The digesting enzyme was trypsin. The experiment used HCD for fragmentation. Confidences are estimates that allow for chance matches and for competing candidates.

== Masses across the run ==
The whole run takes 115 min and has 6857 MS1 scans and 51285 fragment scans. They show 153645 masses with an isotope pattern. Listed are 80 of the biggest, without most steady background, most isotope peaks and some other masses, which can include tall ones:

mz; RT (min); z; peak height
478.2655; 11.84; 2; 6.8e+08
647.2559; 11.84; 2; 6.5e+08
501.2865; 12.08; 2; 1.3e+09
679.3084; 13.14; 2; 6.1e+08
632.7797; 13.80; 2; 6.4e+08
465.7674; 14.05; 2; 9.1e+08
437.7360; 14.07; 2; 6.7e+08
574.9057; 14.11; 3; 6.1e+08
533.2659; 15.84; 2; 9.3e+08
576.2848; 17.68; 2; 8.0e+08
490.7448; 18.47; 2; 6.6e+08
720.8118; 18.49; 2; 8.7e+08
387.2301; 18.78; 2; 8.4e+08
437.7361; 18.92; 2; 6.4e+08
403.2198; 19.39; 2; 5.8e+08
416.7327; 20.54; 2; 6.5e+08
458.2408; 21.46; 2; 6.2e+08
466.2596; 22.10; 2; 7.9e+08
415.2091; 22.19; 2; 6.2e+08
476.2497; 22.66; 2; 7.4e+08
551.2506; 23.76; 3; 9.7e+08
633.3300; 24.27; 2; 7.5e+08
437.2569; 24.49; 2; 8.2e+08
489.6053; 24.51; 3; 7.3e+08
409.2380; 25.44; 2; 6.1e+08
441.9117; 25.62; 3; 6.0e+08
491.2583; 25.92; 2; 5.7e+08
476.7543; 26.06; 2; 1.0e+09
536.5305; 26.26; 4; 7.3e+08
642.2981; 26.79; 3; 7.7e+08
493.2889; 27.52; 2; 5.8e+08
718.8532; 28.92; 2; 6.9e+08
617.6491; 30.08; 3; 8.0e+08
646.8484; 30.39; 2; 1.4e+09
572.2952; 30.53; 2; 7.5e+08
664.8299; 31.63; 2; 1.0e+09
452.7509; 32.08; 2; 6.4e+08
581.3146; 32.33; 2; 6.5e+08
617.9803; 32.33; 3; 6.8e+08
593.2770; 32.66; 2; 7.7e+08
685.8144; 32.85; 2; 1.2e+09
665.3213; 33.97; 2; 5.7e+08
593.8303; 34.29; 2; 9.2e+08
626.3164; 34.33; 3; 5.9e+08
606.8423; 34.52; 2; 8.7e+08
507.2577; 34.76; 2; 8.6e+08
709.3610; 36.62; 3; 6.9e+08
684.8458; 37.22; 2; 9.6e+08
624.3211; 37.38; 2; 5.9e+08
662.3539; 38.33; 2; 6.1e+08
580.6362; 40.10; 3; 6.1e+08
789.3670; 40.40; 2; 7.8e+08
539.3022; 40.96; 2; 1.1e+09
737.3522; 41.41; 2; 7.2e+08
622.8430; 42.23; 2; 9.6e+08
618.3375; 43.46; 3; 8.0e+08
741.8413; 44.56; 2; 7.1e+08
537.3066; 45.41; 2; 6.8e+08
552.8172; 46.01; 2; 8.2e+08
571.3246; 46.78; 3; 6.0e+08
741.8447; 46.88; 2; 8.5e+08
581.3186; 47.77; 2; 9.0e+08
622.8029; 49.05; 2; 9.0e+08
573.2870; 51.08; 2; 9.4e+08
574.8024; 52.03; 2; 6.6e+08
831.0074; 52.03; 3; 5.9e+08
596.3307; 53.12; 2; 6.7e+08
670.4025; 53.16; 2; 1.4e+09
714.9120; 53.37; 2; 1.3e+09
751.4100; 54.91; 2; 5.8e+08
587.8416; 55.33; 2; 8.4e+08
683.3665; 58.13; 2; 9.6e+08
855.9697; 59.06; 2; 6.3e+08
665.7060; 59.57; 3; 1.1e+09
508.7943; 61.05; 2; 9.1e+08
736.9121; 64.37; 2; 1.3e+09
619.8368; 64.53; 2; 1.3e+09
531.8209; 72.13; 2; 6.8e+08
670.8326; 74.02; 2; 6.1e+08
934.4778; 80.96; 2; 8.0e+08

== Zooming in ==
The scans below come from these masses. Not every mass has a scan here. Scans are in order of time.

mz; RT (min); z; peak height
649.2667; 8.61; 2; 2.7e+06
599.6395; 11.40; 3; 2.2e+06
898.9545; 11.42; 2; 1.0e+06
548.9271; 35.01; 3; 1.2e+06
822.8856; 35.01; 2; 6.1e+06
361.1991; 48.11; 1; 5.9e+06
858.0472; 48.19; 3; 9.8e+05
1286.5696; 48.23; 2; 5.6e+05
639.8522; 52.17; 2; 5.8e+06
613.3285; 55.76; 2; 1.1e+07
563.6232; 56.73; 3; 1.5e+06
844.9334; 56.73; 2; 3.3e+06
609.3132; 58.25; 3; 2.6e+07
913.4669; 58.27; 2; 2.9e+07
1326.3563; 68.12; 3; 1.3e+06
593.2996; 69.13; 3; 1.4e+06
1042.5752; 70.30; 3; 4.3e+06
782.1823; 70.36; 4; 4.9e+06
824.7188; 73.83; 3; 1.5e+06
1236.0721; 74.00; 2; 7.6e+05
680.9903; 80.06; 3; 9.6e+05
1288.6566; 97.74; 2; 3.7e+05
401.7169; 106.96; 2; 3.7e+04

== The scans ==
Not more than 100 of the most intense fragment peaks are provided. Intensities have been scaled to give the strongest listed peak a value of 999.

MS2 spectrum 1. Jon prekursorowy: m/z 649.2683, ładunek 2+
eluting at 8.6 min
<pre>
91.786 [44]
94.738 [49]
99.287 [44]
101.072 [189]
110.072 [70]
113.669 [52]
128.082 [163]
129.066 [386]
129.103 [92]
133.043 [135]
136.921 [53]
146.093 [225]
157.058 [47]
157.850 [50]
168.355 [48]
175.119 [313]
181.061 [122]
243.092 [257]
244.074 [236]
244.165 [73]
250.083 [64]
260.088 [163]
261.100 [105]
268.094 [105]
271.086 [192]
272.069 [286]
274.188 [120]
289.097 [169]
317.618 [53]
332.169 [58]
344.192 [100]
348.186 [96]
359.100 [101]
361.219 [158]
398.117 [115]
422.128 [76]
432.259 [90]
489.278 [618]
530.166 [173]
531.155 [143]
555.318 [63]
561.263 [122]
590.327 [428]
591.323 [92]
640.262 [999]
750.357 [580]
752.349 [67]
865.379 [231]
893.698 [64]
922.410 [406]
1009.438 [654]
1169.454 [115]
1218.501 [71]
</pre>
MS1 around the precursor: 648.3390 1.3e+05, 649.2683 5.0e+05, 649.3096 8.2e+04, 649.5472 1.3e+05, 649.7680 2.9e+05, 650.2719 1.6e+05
Peak annotations: 101.072 = a1 | 129.066 = int. GA | 133.043 = imm(C(cam)) | 175.119 = y1 | 260.088 = int. SGD | 261.100 = a2 | 271.086 = b2-H2O | 272.069 = b2-NH3 | 274.188 = y2 | 289.097 = b2 | 344.192 = y3-NH3 | 359.100 = b3-NH3 | 361.219 = y3 | 432.259 = y4 | 489.278 = y5 | 530.166 = b5-H2O | 531.155 = b5-NH3 | 590.327 = y6 | 640.262 = precursor-H2O++ | 750.357 = y7 | 865.379 = y8 | 922.410 = y9 | 1009.438 = y10
Match: QC[Carbamidomethyl]SGDC[Carbamidomethyl]TGASVR
Reliability: 0.99

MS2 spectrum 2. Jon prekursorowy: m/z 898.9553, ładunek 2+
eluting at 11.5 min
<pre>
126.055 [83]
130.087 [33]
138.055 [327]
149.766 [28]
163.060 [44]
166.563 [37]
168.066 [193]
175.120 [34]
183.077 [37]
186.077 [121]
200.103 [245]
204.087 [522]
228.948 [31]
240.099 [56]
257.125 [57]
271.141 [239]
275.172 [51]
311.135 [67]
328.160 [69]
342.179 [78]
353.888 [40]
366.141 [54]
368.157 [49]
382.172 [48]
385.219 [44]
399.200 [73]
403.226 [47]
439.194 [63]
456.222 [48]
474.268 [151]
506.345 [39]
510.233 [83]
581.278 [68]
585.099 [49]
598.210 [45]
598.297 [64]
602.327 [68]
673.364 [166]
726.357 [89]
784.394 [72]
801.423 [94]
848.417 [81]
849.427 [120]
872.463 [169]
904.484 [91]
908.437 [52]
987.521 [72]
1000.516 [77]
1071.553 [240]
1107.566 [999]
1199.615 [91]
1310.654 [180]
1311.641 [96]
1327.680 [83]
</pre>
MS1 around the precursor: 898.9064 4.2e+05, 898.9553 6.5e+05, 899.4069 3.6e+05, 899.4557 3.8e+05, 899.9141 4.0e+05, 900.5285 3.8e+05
Peak annotations: 130.087 = y1-NH3 | 183.077 = b2-NH3 | 200.103 = b2 | 271.141 = b3 | 275.172 = y2 | 328.160 = int. AQQ | 342.179 = b4 | 385.219 = y3-H2O | 399.200 = int. QAAQ | 403.226 = y3 | 456.222 = int. AQQQ | 474.268 = y4 | 598.297 = b6 | 602.327 = y5 | 673.364 = y6 | 726.357 = b7 | 784.394 = y7-NH3 | 801.423 = y7 | 872.463 = y8 | 1000.516 = y9 | 1071.553 = y10 | 1199.615 = y11 | 1310.654 = y12-NH3 | 1327.680 = y12
Match: AQAAQQQAQAQAQAQQK
Reliability: 0.99

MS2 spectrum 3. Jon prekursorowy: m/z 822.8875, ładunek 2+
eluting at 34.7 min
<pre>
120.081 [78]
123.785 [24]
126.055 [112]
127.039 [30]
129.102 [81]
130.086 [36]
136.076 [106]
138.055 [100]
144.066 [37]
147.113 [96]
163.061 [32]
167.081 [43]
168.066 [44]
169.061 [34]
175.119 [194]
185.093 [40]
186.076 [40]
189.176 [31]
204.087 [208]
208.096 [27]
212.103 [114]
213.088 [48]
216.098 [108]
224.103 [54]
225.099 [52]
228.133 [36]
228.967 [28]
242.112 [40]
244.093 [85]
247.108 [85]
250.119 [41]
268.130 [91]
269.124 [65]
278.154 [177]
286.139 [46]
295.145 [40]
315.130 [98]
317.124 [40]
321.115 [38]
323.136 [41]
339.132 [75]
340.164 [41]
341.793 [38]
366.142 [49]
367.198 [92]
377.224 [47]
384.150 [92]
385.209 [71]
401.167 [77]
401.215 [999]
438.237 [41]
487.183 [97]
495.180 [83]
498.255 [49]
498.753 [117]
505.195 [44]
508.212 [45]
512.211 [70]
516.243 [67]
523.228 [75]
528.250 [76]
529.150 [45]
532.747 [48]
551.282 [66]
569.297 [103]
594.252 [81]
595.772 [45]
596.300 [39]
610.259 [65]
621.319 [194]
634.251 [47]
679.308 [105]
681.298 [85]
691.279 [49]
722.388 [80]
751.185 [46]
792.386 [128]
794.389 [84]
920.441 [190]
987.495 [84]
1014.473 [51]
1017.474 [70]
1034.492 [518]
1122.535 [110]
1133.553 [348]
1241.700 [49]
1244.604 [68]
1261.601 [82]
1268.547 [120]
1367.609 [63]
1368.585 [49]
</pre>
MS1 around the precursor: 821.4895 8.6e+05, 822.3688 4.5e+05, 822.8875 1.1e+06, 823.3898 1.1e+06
Peak annotations: 136.076 = imm(Y) | 175.119 = y1 | 185.093 = int. DP-CO | 212.103 = int. PN | 213.088 = int. DP | 228.133 = int. QV | 242.112 = a3 | 269.124 = int. GPN | 340.164 = int. PNQ | 366.142 = b4-H2O | 384.150 = b4 | 401.215 = y3 | 495.180 = b5-NH3 | 505.195 = int. YDPE | 512.211 = b5 | 516.243 = y4 | 594.252 = b6-NH3 | 679.308 = y5 | 792.386 = y6 | 920.441 = y8 | 1017.474 = y9-NH3 | 1034.492 = y9 | 1133.553 = y10 | 1244.604 = y11-NH3 | 1261.601 = y11
Match: DGPNQVNGALYDPER
Reliability: 0.99

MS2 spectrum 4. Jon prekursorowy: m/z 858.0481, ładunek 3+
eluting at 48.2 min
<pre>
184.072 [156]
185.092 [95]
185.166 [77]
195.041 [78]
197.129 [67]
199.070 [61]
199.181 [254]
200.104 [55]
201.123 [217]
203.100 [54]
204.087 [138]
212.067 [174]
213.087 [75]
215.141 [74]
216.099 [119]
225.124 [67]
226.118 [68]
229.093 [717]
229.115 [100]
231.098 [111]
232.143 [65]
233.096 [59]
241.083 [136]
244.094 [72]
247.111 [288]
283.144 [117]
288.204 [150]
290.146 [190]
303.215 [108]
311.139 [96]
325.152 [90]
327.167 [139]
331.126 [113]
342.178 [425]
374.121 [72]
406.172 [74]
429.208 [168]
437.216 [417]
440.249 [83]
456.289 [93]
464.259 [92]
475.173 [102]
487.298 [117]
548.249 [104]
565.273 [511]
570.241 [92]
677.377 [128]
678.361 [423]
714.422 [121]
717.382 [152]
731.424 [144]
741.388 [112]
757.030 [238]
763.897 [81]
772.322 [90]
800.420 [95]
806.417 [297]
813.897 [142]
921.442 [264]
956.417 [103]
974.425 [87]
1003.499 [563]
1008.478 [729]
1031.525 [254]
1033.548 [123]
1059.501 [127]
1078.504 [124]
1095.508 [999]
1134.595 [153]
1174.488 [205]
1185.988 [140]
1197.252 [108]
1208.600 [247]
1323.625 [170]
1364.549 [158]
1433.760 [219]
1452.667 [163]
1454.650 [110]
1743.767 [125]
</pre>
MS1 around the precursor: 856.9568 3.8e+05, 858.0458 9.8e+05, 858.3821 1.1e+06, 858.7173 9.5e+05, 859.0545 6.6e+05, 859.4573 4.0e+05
Peak annotations: 201.123 = int. LS | 212.067 = b2-NH3 | 213.087 = int. ET-H2O | 216.099 = int. DQ-CO | 229.093 = b2 | 231.098 = int. ET | 244.094 = int. DQ | 283.144 = y4++ | 290.146 = y2 | 325.152 = b3-NH3 | 331.126 = int. SDQ | 342.178 = b3 | 374.121 = int. EED | 429.208 = b4 | 437.216 = y3 | 548.249 = y9++ | 565.273 = y4 | 678.361 = y5 | 772.322 = b8-NH3 | 806.417 = y6 | 921.442 = y7 | 974.425 = b10-NH3 | 1008.478 = y8 | 1095.508 = y9 | 1208.600 = y10 | 1323.625 = y11 | 1364.549 = b13 | 1452.667 = y12
Match: NNLSSSGETTEEDLSSDQLQFDR
Reliability: 0.99

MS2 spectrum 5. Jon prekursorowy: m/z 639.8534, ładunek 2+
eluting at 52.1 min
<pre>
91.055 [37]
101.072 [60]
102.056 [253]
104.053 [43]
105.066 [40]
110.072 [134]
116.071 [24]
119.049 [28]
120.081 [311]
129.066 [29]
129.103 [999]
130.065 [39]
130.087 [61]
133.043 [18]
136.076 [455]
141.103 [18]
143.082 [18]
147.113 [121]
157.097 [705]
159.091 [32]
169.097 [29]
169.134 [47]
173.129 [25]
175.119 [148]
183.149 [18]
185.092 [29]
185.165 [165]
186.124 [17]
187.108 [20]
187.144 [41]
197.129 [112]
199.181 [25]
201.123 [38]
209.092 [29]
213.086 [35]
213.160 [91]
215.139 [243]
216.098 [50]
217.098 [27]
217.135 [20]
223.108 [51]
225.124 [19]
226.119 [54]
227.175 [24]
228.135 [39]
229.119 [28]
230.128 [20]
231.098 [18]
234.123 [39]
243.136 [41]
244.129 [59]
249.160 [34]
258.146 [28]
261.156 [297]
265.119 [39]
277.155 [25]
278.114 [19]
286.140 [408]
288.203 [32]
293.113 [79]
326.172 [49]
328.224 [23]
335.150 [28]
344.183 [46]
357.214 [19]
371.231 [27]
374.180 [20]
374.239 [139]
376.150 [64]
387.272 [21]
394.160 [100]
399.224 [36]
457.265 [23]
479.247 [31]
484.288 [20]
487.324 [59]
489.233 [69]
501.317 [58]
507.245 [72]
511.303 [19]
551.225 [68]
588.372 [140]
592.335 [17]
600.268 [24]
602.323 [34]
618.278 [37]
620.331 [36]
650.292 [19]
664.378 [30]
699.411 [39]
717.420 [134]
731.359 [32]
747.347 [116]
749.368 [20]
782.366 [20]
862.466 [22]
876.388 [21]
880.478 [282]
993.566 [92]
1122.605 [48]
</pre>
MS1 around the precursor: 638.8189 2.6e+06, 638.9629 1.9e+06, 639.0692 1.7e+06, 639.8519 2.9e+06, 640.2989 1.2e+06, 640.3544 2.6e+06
Peak annotations: 102.056 = imm(E) | 129.103 = a2 | 130.087 = y1-NH3 | 136.076 = imm(Y) | 147.113 = y1 | 157.097 = b2 | 187.144 = int. TL-CO | 197.129 = int. TL-H2O | 199.181 = int. LI-CO | 201.123 = int. VE-CO | 213.086 = int. ET-H2O | 215.139 = int. TL | 225.124 = int. EI-H2O | 227.175 = int. LI | 228.135 = int. IN | 229.119 = int. VE | 231.098 = int. ET | 243.136 = int. EI | 244.129 = y2-NH3 | 249.160 = int. IY-CO | 258.146 = a3 | 261.156 = y2 | 265.119 = int. YE-CO | 277.155 = int. IY | 286.140 = b3 | 293.113 = int. YE | 326.172 = int. ETL-H2O | 328.224 = int. TLI | 344.183 = int. ETL | 357.214 = y3-NH3 | 371.231 = a4 | 374.239 = y3 | 376.150 = int. YET-H2O | 394.160 = int. YET | 399.224 = b4 | 457.265 = int. ETLI | 487.324 = y4 | 507.245 = int. IYET | 588.372 = y5 | 699.411 = y6-H2O | 717.420 = y6 | 862.466 = y7-H2O | 880.478 = y7 | 993.566 = y8 | 1122.605 = y9
Match: GVEIYETLINK
Reliability: 0.99

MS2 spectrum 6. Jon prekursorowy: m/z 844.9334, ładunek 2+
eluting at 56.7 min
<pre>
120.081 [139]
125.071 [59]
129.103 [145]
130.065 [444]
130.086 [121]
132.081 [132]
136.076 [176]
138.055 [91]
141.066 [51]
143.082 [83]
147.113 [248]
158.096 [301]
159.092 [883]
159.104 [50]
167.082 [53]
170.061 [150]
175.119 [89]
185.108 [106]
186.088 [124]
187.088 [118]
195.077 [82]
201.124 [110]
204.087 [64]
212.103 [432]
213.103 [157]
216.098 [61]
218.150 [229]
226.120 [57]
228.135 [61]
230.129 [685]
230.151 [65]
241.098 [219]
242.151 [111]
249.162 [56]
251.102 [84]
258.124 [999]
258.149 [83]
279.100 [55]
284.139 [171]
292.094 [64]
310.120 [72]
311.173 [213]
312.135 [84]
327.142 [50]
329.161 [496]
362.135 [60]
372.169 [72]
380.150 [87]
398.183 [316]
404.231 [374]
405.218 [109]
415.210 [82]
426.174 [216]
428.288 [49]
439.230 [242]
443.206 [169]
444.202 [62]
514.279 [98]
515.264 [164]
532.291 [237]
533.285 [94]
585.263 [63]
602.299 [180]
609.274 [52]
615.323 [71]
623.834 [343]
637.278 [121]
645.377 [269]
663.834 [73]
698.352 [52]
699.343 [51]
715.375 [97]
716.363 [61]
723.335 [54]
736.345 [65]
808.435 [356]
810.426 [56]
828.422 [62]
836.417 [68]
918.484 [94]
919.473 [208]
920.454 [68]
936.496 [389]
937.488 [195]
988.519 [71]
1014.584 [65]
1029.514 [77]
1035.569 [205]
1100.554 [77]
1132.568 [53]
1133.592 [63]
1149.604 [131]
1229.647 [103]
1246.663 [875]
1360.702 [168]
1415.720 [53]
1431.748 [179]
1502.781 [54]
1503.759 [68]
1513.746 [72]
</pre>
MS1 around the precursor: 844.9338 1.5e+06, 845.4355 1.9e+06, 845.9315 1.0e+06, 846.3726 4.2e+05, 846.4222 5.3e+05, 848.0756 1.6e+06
Peak annotations: 129.103 = y1-H2O | 130.086 = y1-NH3 | 136.076 = imm(Y) | 143.082 = int. AA | 147.113 = y1 | 159.092 = imm(W) | 186.088 = int. AN | 201.124 = y2-NH3 | 212.103 = int. NP | 218.150 = y2 | 228.135 = int. VQ | 230.129 = a2 | 242.151 = int. LQ | 258.124 = b2 | 311.173 = int. PNV | 329.161 = b3 | 404.231 = y3 | 415.210 = a4 | 426.174 = b4-NH3 | 439.230 = int. PNVQ | 443.206 = b4 | 514.279 = y4-H2O | 515.264 = y4-NH3 | 532.291 = y4 | 602.299 = int. PNVQY | 615.323 = y10-NH3++ | 623.834 = y10++ | 637.278 = b6-NH3 | 645.377 = y5 | 715.375 = int. PNVQYL | 736.345 = b7-NH3 | 808.435 = y6 | 836.417 = precursor-NH3++ | 919.473 = y7-NH3 | 936.496 = y7 | 1035.569 = y8 | 1132.568 = y9-NH3 | 1149.604 = y9 | 1229.647 = y10-NH3 | 1246.663 = y10 | 1360.702 = y11 | 1431.748 = y12 | 1502.781 = y13
Match: WAANPNVQYLQWAK
Reliability: 0.99

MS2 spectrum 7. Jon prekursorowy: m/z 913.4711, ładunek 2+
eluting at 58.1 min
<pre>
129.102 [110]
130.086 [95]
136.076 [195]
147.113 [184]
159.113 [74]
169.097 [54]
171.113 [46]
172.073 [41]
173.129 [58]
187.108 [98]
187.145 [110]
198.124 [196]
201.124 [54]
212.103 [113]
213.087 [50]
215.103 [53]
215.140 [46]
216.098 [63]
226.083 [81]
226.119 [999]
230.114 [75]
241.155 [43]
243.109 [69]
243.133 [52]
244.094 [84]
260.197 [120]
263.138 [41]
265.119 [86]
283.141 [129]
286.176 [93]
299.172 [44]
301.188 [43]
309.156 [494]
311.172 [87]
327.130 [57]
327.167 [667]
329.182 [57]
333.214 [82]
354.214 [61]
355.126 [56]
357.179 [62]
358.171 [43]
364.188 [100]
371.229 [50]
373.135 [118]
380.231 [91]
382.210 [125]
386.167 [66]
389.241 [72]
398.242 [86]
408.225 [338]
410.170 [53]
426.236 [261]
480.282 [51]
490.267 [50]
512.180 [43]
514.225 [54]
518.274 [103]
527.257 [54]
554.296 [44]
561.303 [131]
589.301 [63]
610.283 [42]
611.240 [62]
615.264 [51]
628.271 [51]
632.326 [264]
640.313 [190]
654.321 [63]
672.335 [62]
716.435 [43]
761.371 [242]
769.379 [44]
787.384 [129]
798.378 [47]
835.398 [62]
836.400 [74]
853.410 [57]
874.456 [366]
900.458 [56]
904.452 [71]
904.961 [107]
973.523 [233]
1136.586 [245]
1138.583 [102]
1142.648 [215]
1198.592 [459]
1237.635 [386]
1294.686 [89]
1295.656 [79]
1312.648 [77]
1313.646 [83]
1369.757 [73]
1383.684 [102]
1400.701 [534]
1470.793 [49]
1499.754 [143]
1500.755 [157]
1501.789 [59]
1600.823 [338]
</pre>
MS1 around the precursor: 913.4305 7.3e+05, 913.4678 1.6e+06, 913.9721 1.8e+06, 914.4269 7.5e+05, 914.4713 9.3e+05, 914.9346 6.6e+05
Peak annotations: 129.102 = y1-H2O | 130.086 = y1-NH3 | 136.076 = imm(Y) | 147.113 = y1 | 173.129 = int. TV-CO | 198.124 = a2 | 201.124 = int. TV | 212.103 = int. QT-H2O | 215.140 = int. LE-CO | 216.098 = int. EN-CO | 226.083 = int. EN-H2O | 226.119 = b2 | 230.114 = int. QT | 243.133 = int. LE | 244.094 = int. EN | 260.197 = y2 | 263.138 = int. VY | 265.119 = int. YT | 299.172 = a3 | 309.156 = b3-H2O | 311.172 = int. QTV-H2O | 327.167 = b3 | 329.182 = int. QTV | 355.126 = int. ENE-H2O | 357.179 = int. LEN | 364.188 = int. TVY | 371.229 = y3-H2O | 373.135 = int. ENE | 389.241 = y3 | 398.242 = a4 | 408.225 = b4-H2O | 426.236 = b4 | 561.303 = a5 | 589.301 = b5 | 632.326 = y5 | 672.335 = b6-H2O | 761.371 = y6 | 835.398 = b7-H2O | 853.410 = b7 | 874.456 = y7 | 904.961 = precursor-NH3++ | 973.523 = y8 | 1136.586 = y9 | 1237.635 = y10 | 1383.684 = y11-NH3 | 1400.701 = y11 | 1499.754 = y12 | 1500.755 = y12 M+1 | 1600.823 = y13
Match: PQTVYTYVLENEELK
Reliability: 0.99

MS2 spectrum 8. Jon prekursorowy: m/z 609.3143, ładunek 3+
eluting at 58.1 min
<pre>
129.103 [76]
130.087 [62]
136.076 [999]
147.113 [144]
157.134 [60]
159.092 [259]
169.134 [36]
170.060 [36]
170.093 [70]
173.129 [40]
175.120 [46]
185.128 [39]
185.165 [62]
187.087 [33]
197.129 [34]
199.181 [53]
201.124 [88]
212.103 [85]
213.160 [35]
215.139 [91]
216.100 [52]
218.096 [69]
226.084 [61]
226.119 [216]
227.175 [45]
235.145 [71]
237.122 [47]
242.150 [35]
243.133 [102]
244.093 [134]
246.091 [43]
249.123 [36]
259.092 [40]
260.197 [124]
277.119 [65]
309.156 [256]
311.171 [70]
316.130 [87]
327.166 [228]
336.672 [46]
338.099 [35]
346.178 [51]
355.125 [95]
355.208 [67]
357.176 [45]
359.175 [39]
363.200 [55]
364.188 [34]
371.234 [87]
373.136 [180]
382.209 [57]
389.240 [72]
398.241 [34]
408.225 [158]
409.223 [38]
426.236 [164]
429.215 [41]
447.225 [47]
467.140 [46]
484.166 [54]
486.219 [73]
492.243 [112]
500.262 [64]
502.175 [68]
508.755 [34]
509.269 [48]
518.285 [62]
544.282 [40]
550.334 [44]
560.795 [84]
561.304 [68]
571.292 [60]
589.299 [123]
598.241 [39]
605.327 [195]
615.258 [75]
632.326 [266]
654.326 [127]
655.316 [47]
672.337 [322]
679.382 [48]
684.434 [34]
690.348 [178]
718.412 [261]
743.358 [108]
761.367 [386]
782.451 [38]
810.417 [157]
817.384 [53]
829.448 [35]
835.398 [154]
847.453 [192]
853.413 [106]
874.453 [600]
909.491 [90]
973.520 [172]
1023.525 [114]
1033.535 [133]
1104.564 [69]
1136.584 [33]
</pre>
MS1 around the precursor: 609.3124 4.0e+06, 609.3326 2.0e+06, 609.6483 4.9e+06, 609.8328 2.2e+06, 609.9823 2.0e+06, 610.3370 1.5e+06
Same neutral mass as scan 7, in a different charge state and at about the same time. The peaks in common include that scan's y1, y2, y3, y5, y6, y7, y8 and y9.
Peak annotations: 129.103 = y1-H2O | 130.087 = y1-NH3 | 136.076 = imm(Y) | 147.113 = y1 | 173.129 = int. TV-CO | 185.165 = int. VL-CO | 201.124 = int. TV | 213.160 = int. VL | 215.139 = int. LE-CO | 216.100 = int. EN-CO | 226.084 = int. EN-H2O | 226.119 = b2 | 243.133 = int. LE | 244.093 = int. EN | 259.092 = int. EE | 260.197 = y2 | 309.156 = b3-H2O | 327.166 = b3 | 346.178 = int. TVY-H2O | 355.125 = int. ENE-H2O | 357.176 = int. LEN | 364.188 = int. TVY | 371.234 = y3-H2O | 373.136 = int. ENE | 389.240 = y3 | 398.241 = a4 | 408.225 = b4-H2O | 426.236 = b4 | 429.215 = y7-NH3++ | 486.219 = int. LENE | 492.243 = int. QTVY | 502.175 = int. ENEE | 518.285 = y4 | 561.304 = a5 | 571.292 = b5-H2O | 589.299 = b5 | 632.326 = y5 | 672.337 = b6-H2O | 690.348 = b6 | 743.358 = y6-H2O | 761.367 = y6 | 835.398 = b7-H2O | 853.413 = b7 | 874.453 = y7 | 973.520 = y8 | 1136.584 = y9
Match: PQTVYTYVLENEELK
Reliability: 0.99

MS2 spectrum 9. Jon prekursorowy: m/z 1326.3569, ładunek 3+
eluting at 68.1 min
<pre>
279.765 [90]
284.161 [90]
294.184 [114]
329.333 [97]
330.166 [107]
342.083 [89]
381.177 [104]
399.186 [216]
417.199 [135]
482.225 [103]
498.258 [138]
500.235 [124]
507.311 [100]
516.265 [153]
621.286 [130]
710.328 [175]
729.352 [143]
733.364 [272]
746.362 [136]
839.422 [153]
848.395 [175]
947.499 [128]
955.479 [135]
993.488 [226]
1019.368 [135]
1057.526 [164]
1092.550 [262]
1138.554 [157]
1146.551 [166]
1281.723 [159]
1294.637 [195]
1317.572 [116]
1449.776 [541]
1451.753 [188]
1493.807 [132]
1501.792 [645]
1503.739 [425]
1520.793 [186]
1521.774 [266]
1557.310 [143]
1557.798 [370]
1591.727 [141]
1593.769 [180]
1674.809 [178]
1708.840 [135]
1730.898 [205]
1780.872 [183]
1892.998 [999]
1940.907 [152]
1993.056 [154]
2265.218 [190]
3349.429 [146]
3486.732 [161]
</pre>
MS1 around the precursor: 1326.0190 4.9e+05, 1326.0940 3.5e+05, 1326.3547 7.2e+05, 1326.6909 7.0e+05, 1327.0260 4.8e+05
Peak annotations: 294.184 = int. PPV | 330.166 = int. VTE | 399.186 = b4-H2O | 417.199 = b4 | 498.258 = b5-H2O | 516.265 = b5 | 746.362 = b7 | 955.479 = b9-H2O | 1281.723 = y13 | 1449.776 = y15 | 1501.792 = y31++ | 1557.310 = y32-NH3++ | 1593.769 = b15-H2O | 1892.998 = y20 | 2265.218 = y24
Match: VDTTVTEVQPPVEESVTATVPTSSAPAPISFAAVAAAAHR via the M+2 peak
Reliability: 0.60
Lower-ranked matches: none of these 0.40

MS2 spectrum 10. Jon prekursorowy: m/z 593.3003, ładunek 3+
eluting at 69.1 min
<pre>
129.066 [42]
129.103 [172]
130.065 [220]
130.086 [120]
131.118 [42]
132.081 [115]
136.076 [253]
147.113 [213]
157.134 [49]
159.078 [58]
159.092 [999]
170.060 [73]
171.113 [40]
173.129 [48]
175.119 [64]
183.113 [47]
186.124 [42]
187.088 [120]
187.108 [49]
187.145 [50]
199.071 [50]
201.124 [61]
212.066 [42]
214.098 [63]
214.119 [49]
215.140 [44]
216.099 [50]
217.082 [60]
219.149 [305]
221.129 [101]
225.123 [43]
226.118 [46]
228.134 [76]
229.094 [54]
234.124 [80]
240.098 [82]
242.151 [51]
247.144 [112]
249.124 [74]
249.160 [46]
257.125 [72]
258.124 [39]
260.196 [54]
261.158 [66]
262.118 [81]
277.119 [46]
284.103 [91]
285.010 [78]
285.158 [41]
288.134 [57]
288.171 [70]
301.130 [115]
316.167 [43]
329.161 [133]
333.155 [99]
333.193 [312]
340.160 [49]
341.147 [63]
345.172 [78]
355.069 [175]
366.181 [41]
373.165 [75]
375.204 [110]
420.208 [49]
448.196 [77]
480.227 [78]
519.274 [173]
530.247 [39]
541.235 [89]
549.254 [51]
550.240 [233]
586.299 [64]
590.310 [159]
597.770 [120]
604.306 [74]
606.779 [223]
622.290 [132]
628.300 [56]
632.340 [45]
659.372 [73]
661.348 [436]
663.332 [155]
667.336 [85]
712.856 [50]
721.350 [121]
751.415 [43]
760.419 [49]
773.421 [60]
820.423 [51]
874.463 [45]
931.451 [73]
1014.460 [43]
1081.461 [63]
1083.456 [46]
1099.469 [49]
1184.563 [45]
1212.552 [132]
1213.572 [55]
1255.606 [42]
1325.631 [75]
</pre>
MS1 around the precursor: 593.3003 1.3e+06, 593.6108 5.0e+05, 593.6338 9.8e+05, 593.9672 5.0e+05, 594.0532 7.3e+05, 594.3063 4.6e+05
Peak annotations: 129.103 = y1-H2O | 130.086 = y1-NH3 | 147.113 = y1 | 159.092 = imm(W) | 219.149 = a2 | 242.151 = int. VAA | 247.144 = b2 | 285.158 = int. NVA | 316.167 = y2-NH3 | 329.161 = int. AAW | 333.193 = y2 | 375.204 = b3 | 519.274 = y3 | 586.299 = b5-H2O | 590.310 = y4 | 604.306 = b5 | 661.348 = y5 | 760.419 = y6 | 874.463 = y7
Match: FVQQTWNNVAAWWK
Reliability: 0.99

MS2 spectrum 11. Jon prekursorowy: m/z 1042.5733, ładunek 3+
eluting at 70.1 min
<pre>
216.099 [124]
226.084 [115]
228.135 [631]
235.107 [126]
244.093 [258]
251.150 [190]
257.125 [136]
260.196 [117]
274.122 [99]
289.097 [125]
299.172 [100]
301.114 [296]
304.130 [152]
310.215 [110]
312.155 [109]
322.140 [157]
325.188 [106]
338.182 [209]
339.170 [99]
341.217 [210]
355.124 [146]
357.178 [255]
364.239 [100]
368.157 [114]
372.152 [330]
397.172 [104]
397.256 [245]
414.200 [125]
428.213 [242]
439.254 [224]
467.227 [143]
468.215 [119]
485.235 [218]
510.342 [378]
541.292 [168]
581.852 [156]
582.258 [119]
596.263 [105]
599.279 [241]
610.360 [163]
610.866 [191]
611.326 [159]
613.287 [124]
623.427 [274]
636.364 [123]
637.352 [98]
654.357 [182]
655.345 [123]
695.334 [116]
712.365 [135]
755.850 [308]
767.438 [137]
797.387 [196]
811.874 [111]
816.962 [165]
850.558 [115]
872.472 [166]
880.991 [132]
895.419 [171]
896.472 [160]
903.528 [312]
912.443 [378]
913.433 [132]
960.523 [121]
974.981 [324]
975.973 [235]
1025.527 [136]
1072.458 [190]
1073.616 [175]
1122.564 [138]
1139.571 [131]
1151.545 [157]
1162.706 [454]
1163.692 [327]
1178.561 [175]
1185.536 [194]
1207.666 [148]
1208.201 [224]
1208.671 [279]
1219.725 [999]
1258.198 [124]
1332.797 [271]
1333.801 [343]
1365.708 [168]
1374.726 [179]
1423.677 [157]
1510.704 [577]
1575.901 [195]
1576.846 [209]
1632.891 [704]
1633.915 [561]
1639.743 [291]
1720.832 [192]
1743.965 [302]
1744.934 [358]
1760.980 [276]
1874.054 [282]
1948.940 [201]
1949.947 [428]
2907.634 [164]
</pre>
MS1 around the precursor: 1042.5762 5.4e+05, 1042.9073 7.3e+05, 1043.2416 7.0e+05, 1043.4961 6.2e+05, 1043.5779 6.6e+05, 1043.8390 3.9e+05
Peak annotations: 216.099 = int. NT | 226.084 = int. NE-H2O | 228.135 = b2 | 244.093 = int. NE | 251.150 = int. LH | 257.125 = int. GAQ | 260.196 = y2 | 299.172 = int. AQV | 301.114 = int. NEG | 339.170 = b3-H2O | 341.217 = int. INL | 357.178 = b3 | 372.152 = int. NEGA | 397.172 = b4-NH3 | 397.256 = y3 | 414.200 = b4 | 428.213 = int. QVAE | 467.227 = b5-H2O | 468.215 = b5-NH3 | 485.235 = b5 | 510.342 = y4 | 581.852 = y10++ | 596.263 = b6-NH3 | 610.360 = y11++ | 610.866 = y11++ M+1 | 613.287 = b6 | 623.427 = y5 | 695.334 = b7-NH3 | 712.365 = b7 | 816.962 = y16++ | 850.558 = y7 | 872.472 = y17-NH3++ | 880.991 = y17++ | 895.419 = b9-NH3 | 912.443 = b9 | 1025.527 = b10 | 1122.564 = b11-NH3 | 1139.571 = b11 | 1162.706 = y10 | 1207.666 = y23++ | 1219.725 = y11 | 1332.797 = y12 | 1333.801 = y12 M+1 | 1575.901 = y15 | 1632.891 = y16 | 1743.965 = y17-NH3 | 1760.980 = y17 | 1874.054 = y18
Match: INEGAQVAEINLLQGGGEIGPNTQVILHLK
Reliability: 0.99

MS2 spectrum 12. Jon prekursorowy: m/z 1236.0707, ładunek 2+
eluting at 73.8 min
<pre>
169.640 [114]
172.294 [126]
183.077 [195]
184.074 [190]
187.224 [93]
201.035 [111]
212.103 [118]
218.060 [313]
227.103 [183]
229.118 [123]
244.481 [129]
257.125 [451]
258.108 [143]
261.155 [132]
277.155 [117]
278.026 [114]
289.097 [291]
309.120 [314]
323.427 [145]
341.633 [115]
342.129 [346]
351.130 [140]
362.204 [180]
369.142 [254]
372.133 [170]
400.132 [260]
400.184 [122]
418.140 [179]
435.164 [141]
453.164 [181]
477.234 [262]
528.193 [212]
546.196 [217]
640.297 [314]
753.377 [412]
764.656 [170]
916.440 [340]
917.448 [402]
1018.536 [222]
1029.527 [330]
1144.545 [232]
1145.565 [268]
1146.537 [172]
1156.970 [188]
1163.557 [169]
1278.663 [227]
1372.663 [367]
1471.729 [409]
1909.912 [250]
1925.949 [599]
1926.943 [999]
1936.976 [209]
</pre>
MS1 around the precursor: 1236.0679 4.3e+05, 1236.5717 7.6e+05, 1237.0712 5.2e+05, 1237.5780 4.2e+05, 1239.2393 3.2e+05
Peak annotations: 183.077 = b2-H2O | 258.108 = b3 | 261.155 = y2 | 289.097 = int. AGC[Carbamidomethyl] | 342.129 = int. PED | 362.204 = y3 | 400.132 = b4-H2O | 418.140 = b4 | 477.234 = y4 | 528.193 = b5-H2O | 546.196 = b5 | 640.297 = y5 | 753.377 = y6 | 916.440 = y7 | 1029.527 = y8 | 1144.545 = y9 | 1372.663 = y11 | 1471.729 = y12 | 1925.949 = y16 | 1926.943 = y16 M+1
Match: EAGC[Carbamidomethyl]QPEDIVDLDLYLYDTNK
Reliability: 0.99

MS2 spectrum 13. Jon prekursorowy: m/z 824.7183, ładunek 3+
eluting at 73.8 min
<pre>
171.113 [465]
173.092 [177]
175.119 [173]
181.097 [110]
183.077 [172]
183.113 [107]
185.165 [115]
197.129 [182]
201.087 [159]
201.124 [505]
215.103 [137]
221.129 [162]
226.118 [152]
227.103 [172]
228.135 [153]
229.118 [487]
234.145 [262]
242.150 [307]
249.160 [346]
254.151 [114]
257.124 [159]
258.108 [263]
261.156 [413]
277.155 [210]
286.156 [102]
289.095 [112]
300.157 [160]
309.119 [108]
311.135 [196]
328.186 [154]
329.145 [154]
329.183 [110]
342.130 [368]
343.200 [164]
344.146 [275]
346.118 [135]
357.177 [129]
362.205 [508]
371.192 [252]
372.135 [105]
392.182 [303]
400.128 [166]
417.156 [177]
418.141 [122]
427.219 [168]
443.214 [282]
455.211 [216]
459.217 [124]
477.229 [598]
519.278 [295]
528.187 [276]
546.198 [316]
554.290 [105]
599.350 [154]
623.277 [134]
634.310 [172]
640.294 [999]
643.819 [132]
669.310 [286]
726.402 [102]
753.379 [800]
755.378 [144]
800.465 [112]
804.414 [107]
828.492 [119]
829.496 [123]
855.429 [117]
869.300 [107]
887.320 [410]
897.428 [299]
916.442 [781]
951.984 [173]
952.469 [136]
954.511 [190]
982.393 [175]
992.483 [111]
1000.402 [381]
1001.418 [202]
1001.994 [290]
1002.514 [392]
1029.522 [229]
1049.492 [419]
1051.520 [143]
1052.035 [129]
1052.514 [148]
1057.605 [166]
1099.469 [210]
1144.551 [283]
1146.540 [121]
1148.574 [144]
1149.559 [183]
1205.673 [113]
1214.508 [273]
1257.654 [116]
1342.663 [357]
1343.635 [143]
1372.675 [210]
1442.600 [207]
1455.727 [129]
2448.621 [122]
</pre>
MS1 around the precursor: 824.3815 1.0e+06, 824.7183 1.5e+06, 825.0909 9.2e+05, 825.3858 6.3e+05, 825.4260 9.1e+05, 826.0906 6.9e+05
Peak annotations: 173.092 = a2 | 183.077 = b2-H2O | 201.087 = b2 | 258.108 = b3 | 261.156 = y2 | 289.095 = int. AGC[Carbamidomethyl] | 328.186 = int. DIV | 342.130 = int. PED | 344.146 = int. DLD | 346.118 = int. GC[Carbamidomethyl]Q | 362.205 = y3 | 392.182 = int. DLY | 400.128 = b4-H2O | 417.156 = int. AGC[Carbamidomethyl]Q | 418.141 = b4 | 443.214 = int. DIVD | 455.211 = int. PEDI | 459.217 = y4-H2O | 477.229 = y4 | 528.187 = b5-H2O | 546.198 = b5 | 623.277 = y5-NH3 | 640.294 = y5 | 669.310 = int. PEDIVD | 753.379 = y6 | 869.300 = b8-H2O | 887.320 = b8 | 916.442 = y7 | 982.393 = b9-H2O | 1000.402 = b9 | 1029.522 = y8 | 1099.469 = b10 | 1144.551 = y9 | 1214.508 = b11 | 1257.654 = y10 | 1372.675 = y11 | 1442.600 = b13
Match: EAGC[Carbamidomethyl]QPEDIVDLDLYLYDTNK via the M+1 peak
Reliability: 0.99

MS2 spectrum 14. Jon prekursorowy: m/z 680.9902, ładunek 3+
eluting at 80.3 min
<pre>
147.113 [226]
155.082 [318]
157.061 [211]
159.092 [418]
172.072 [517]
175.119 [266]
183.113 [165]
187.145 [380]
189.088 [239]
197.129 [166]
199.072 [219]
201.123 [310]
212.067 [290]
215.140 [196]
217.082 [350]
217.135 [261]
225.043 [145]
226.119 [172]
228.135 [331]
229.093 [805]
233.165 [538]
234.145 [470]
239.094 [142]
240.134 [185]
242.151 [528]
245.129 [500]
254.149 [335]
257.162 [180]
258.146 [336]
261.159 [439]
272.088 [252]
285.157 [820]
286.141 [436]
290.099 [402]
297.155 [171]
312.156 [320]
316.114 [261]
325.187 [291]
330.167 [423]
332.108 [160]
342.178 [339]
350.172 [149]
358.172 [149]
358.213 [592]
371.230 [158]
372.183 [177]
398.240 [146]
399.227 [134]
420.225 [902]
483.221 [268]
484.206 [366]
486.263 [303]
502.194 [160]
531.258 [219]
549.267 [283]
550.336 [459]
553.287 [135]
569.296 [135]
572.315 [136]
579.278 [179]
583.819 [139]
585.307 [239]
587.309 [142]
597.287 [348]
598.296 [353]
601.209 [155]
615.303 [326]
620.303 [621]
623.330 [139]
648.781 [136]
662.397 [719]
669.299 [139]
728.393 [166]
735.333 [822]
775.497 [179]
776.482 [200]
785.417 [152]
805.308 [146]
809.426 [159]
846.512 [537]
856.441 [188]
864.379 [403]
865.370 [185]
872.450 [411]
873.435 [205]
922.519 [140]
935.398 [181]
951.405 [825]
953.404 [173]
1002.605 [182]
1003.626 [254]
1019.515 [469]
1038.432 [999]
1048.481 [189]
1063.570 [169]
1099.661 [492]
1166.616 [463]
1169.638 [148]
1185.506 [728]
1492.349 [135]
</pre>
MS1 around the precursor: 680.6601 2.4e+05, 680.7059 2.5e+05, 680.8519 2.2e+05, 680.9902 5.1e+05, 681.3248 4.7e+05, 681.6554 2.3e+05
Peak annotations: nothing assigned
Match: unidentified

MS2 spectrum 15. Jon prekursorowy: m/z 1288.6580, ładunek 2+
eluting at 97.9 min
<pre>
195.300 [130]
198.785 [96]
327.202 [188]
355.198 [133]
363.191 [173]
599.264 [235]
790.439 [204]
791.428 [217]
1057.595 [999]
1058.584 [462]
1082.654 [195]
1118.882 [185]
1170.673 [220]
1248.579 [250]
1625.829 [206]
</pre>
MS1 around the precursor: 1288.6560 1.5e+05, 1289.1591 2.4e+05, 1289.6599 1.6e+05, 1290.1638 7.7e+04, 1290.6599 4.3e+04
Peak annotations: 355.198 = int. PSGL | 363.191 = y3 | 599.264 = int. PSGLED | 790.439 = y7 | 1057.595 = y10 | 1170.673 = y11
Match: TYPSGLEDSLDDIIPAVSNILTDK
Reliability: 0.60
Lower-ranked matches: none of these 0.40

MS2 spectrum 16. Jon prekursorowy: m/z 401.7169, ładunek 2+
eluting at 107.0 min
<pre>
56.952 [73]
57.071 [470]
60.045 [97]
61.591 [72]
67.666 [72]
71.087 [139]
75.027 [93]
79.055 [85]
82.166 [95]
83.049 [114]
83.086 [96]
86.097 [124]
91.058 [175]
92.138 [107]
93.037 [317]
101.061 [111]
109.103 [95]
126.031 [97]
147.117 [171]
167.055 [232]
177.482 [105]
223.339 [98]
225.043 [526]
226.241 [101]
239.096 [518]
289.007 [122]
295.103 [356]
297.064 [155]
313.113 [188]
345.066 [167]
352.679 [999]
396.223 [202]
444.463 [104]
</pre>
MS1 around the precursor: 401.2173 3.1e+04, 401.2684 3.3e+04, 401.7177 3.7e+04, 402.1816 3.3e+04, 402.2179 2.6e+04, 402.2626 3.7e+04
Peak annotations: nothing assigned
Match: unidentified

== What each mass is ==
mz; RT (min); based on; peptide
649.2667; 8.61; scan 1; QC[Carbamidomethyl]SGDC[Carbamidomethyl]TGASVR
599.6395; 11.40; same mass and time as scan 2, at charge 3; AQAAQQQAQAQAQAQQK
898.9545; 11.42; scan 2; AQAAQQQAQAQAQAQQK
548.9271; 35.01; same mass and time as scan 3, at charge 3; DGPNQVNGALYDPER
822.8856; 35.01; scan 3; DGPNQVNGALYDPER
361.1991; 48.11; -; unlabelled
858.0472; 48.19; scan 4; NNLSSSGETTEEDLSSDQLQFDR
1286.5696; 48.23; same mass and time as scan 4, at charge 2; NNLSSSGETTEEDLSSDQLQFDR
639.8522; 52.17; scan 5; GVEIYETLINK
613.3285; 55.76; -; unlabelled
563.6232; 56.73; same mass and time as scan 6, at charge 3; WAANPNVQYLQWAK
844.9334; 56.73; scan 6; WAANPNVQYLQWAK
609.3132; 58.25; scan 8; PQTVYTYVLENEELK
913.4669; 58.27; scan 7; PQTVYTYVLENEELK
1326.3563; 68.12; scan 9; VDTTVTEVQPPVEESVTATVPTSSAPAPISFAAVAAAAHR via the M+2 peak (uncertain)
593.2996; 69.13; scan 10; FVQQTWNNVAAWWK
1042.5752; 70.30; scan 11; INEGAQVAEINLLQGGGEIGPNTQVILHLK
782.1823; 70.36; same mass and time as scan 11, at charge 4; INEGAQVAEINLLQGGGEIGPNTQVILHLK
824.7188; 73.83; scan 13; EAGC[Carbamidomethyl]QPEDIVDLDLYLYDTNK via the M+1 peak
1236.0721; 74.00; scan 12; EAGC[Carbamidomethyl]QPEDIVDLDLYLYDTNK
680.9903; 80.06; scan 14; unlabelled
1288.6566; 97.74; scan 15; TYPSGLEDSLDDIIPAVSNILTDK (uncertain)
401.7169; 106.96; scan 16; unlabelled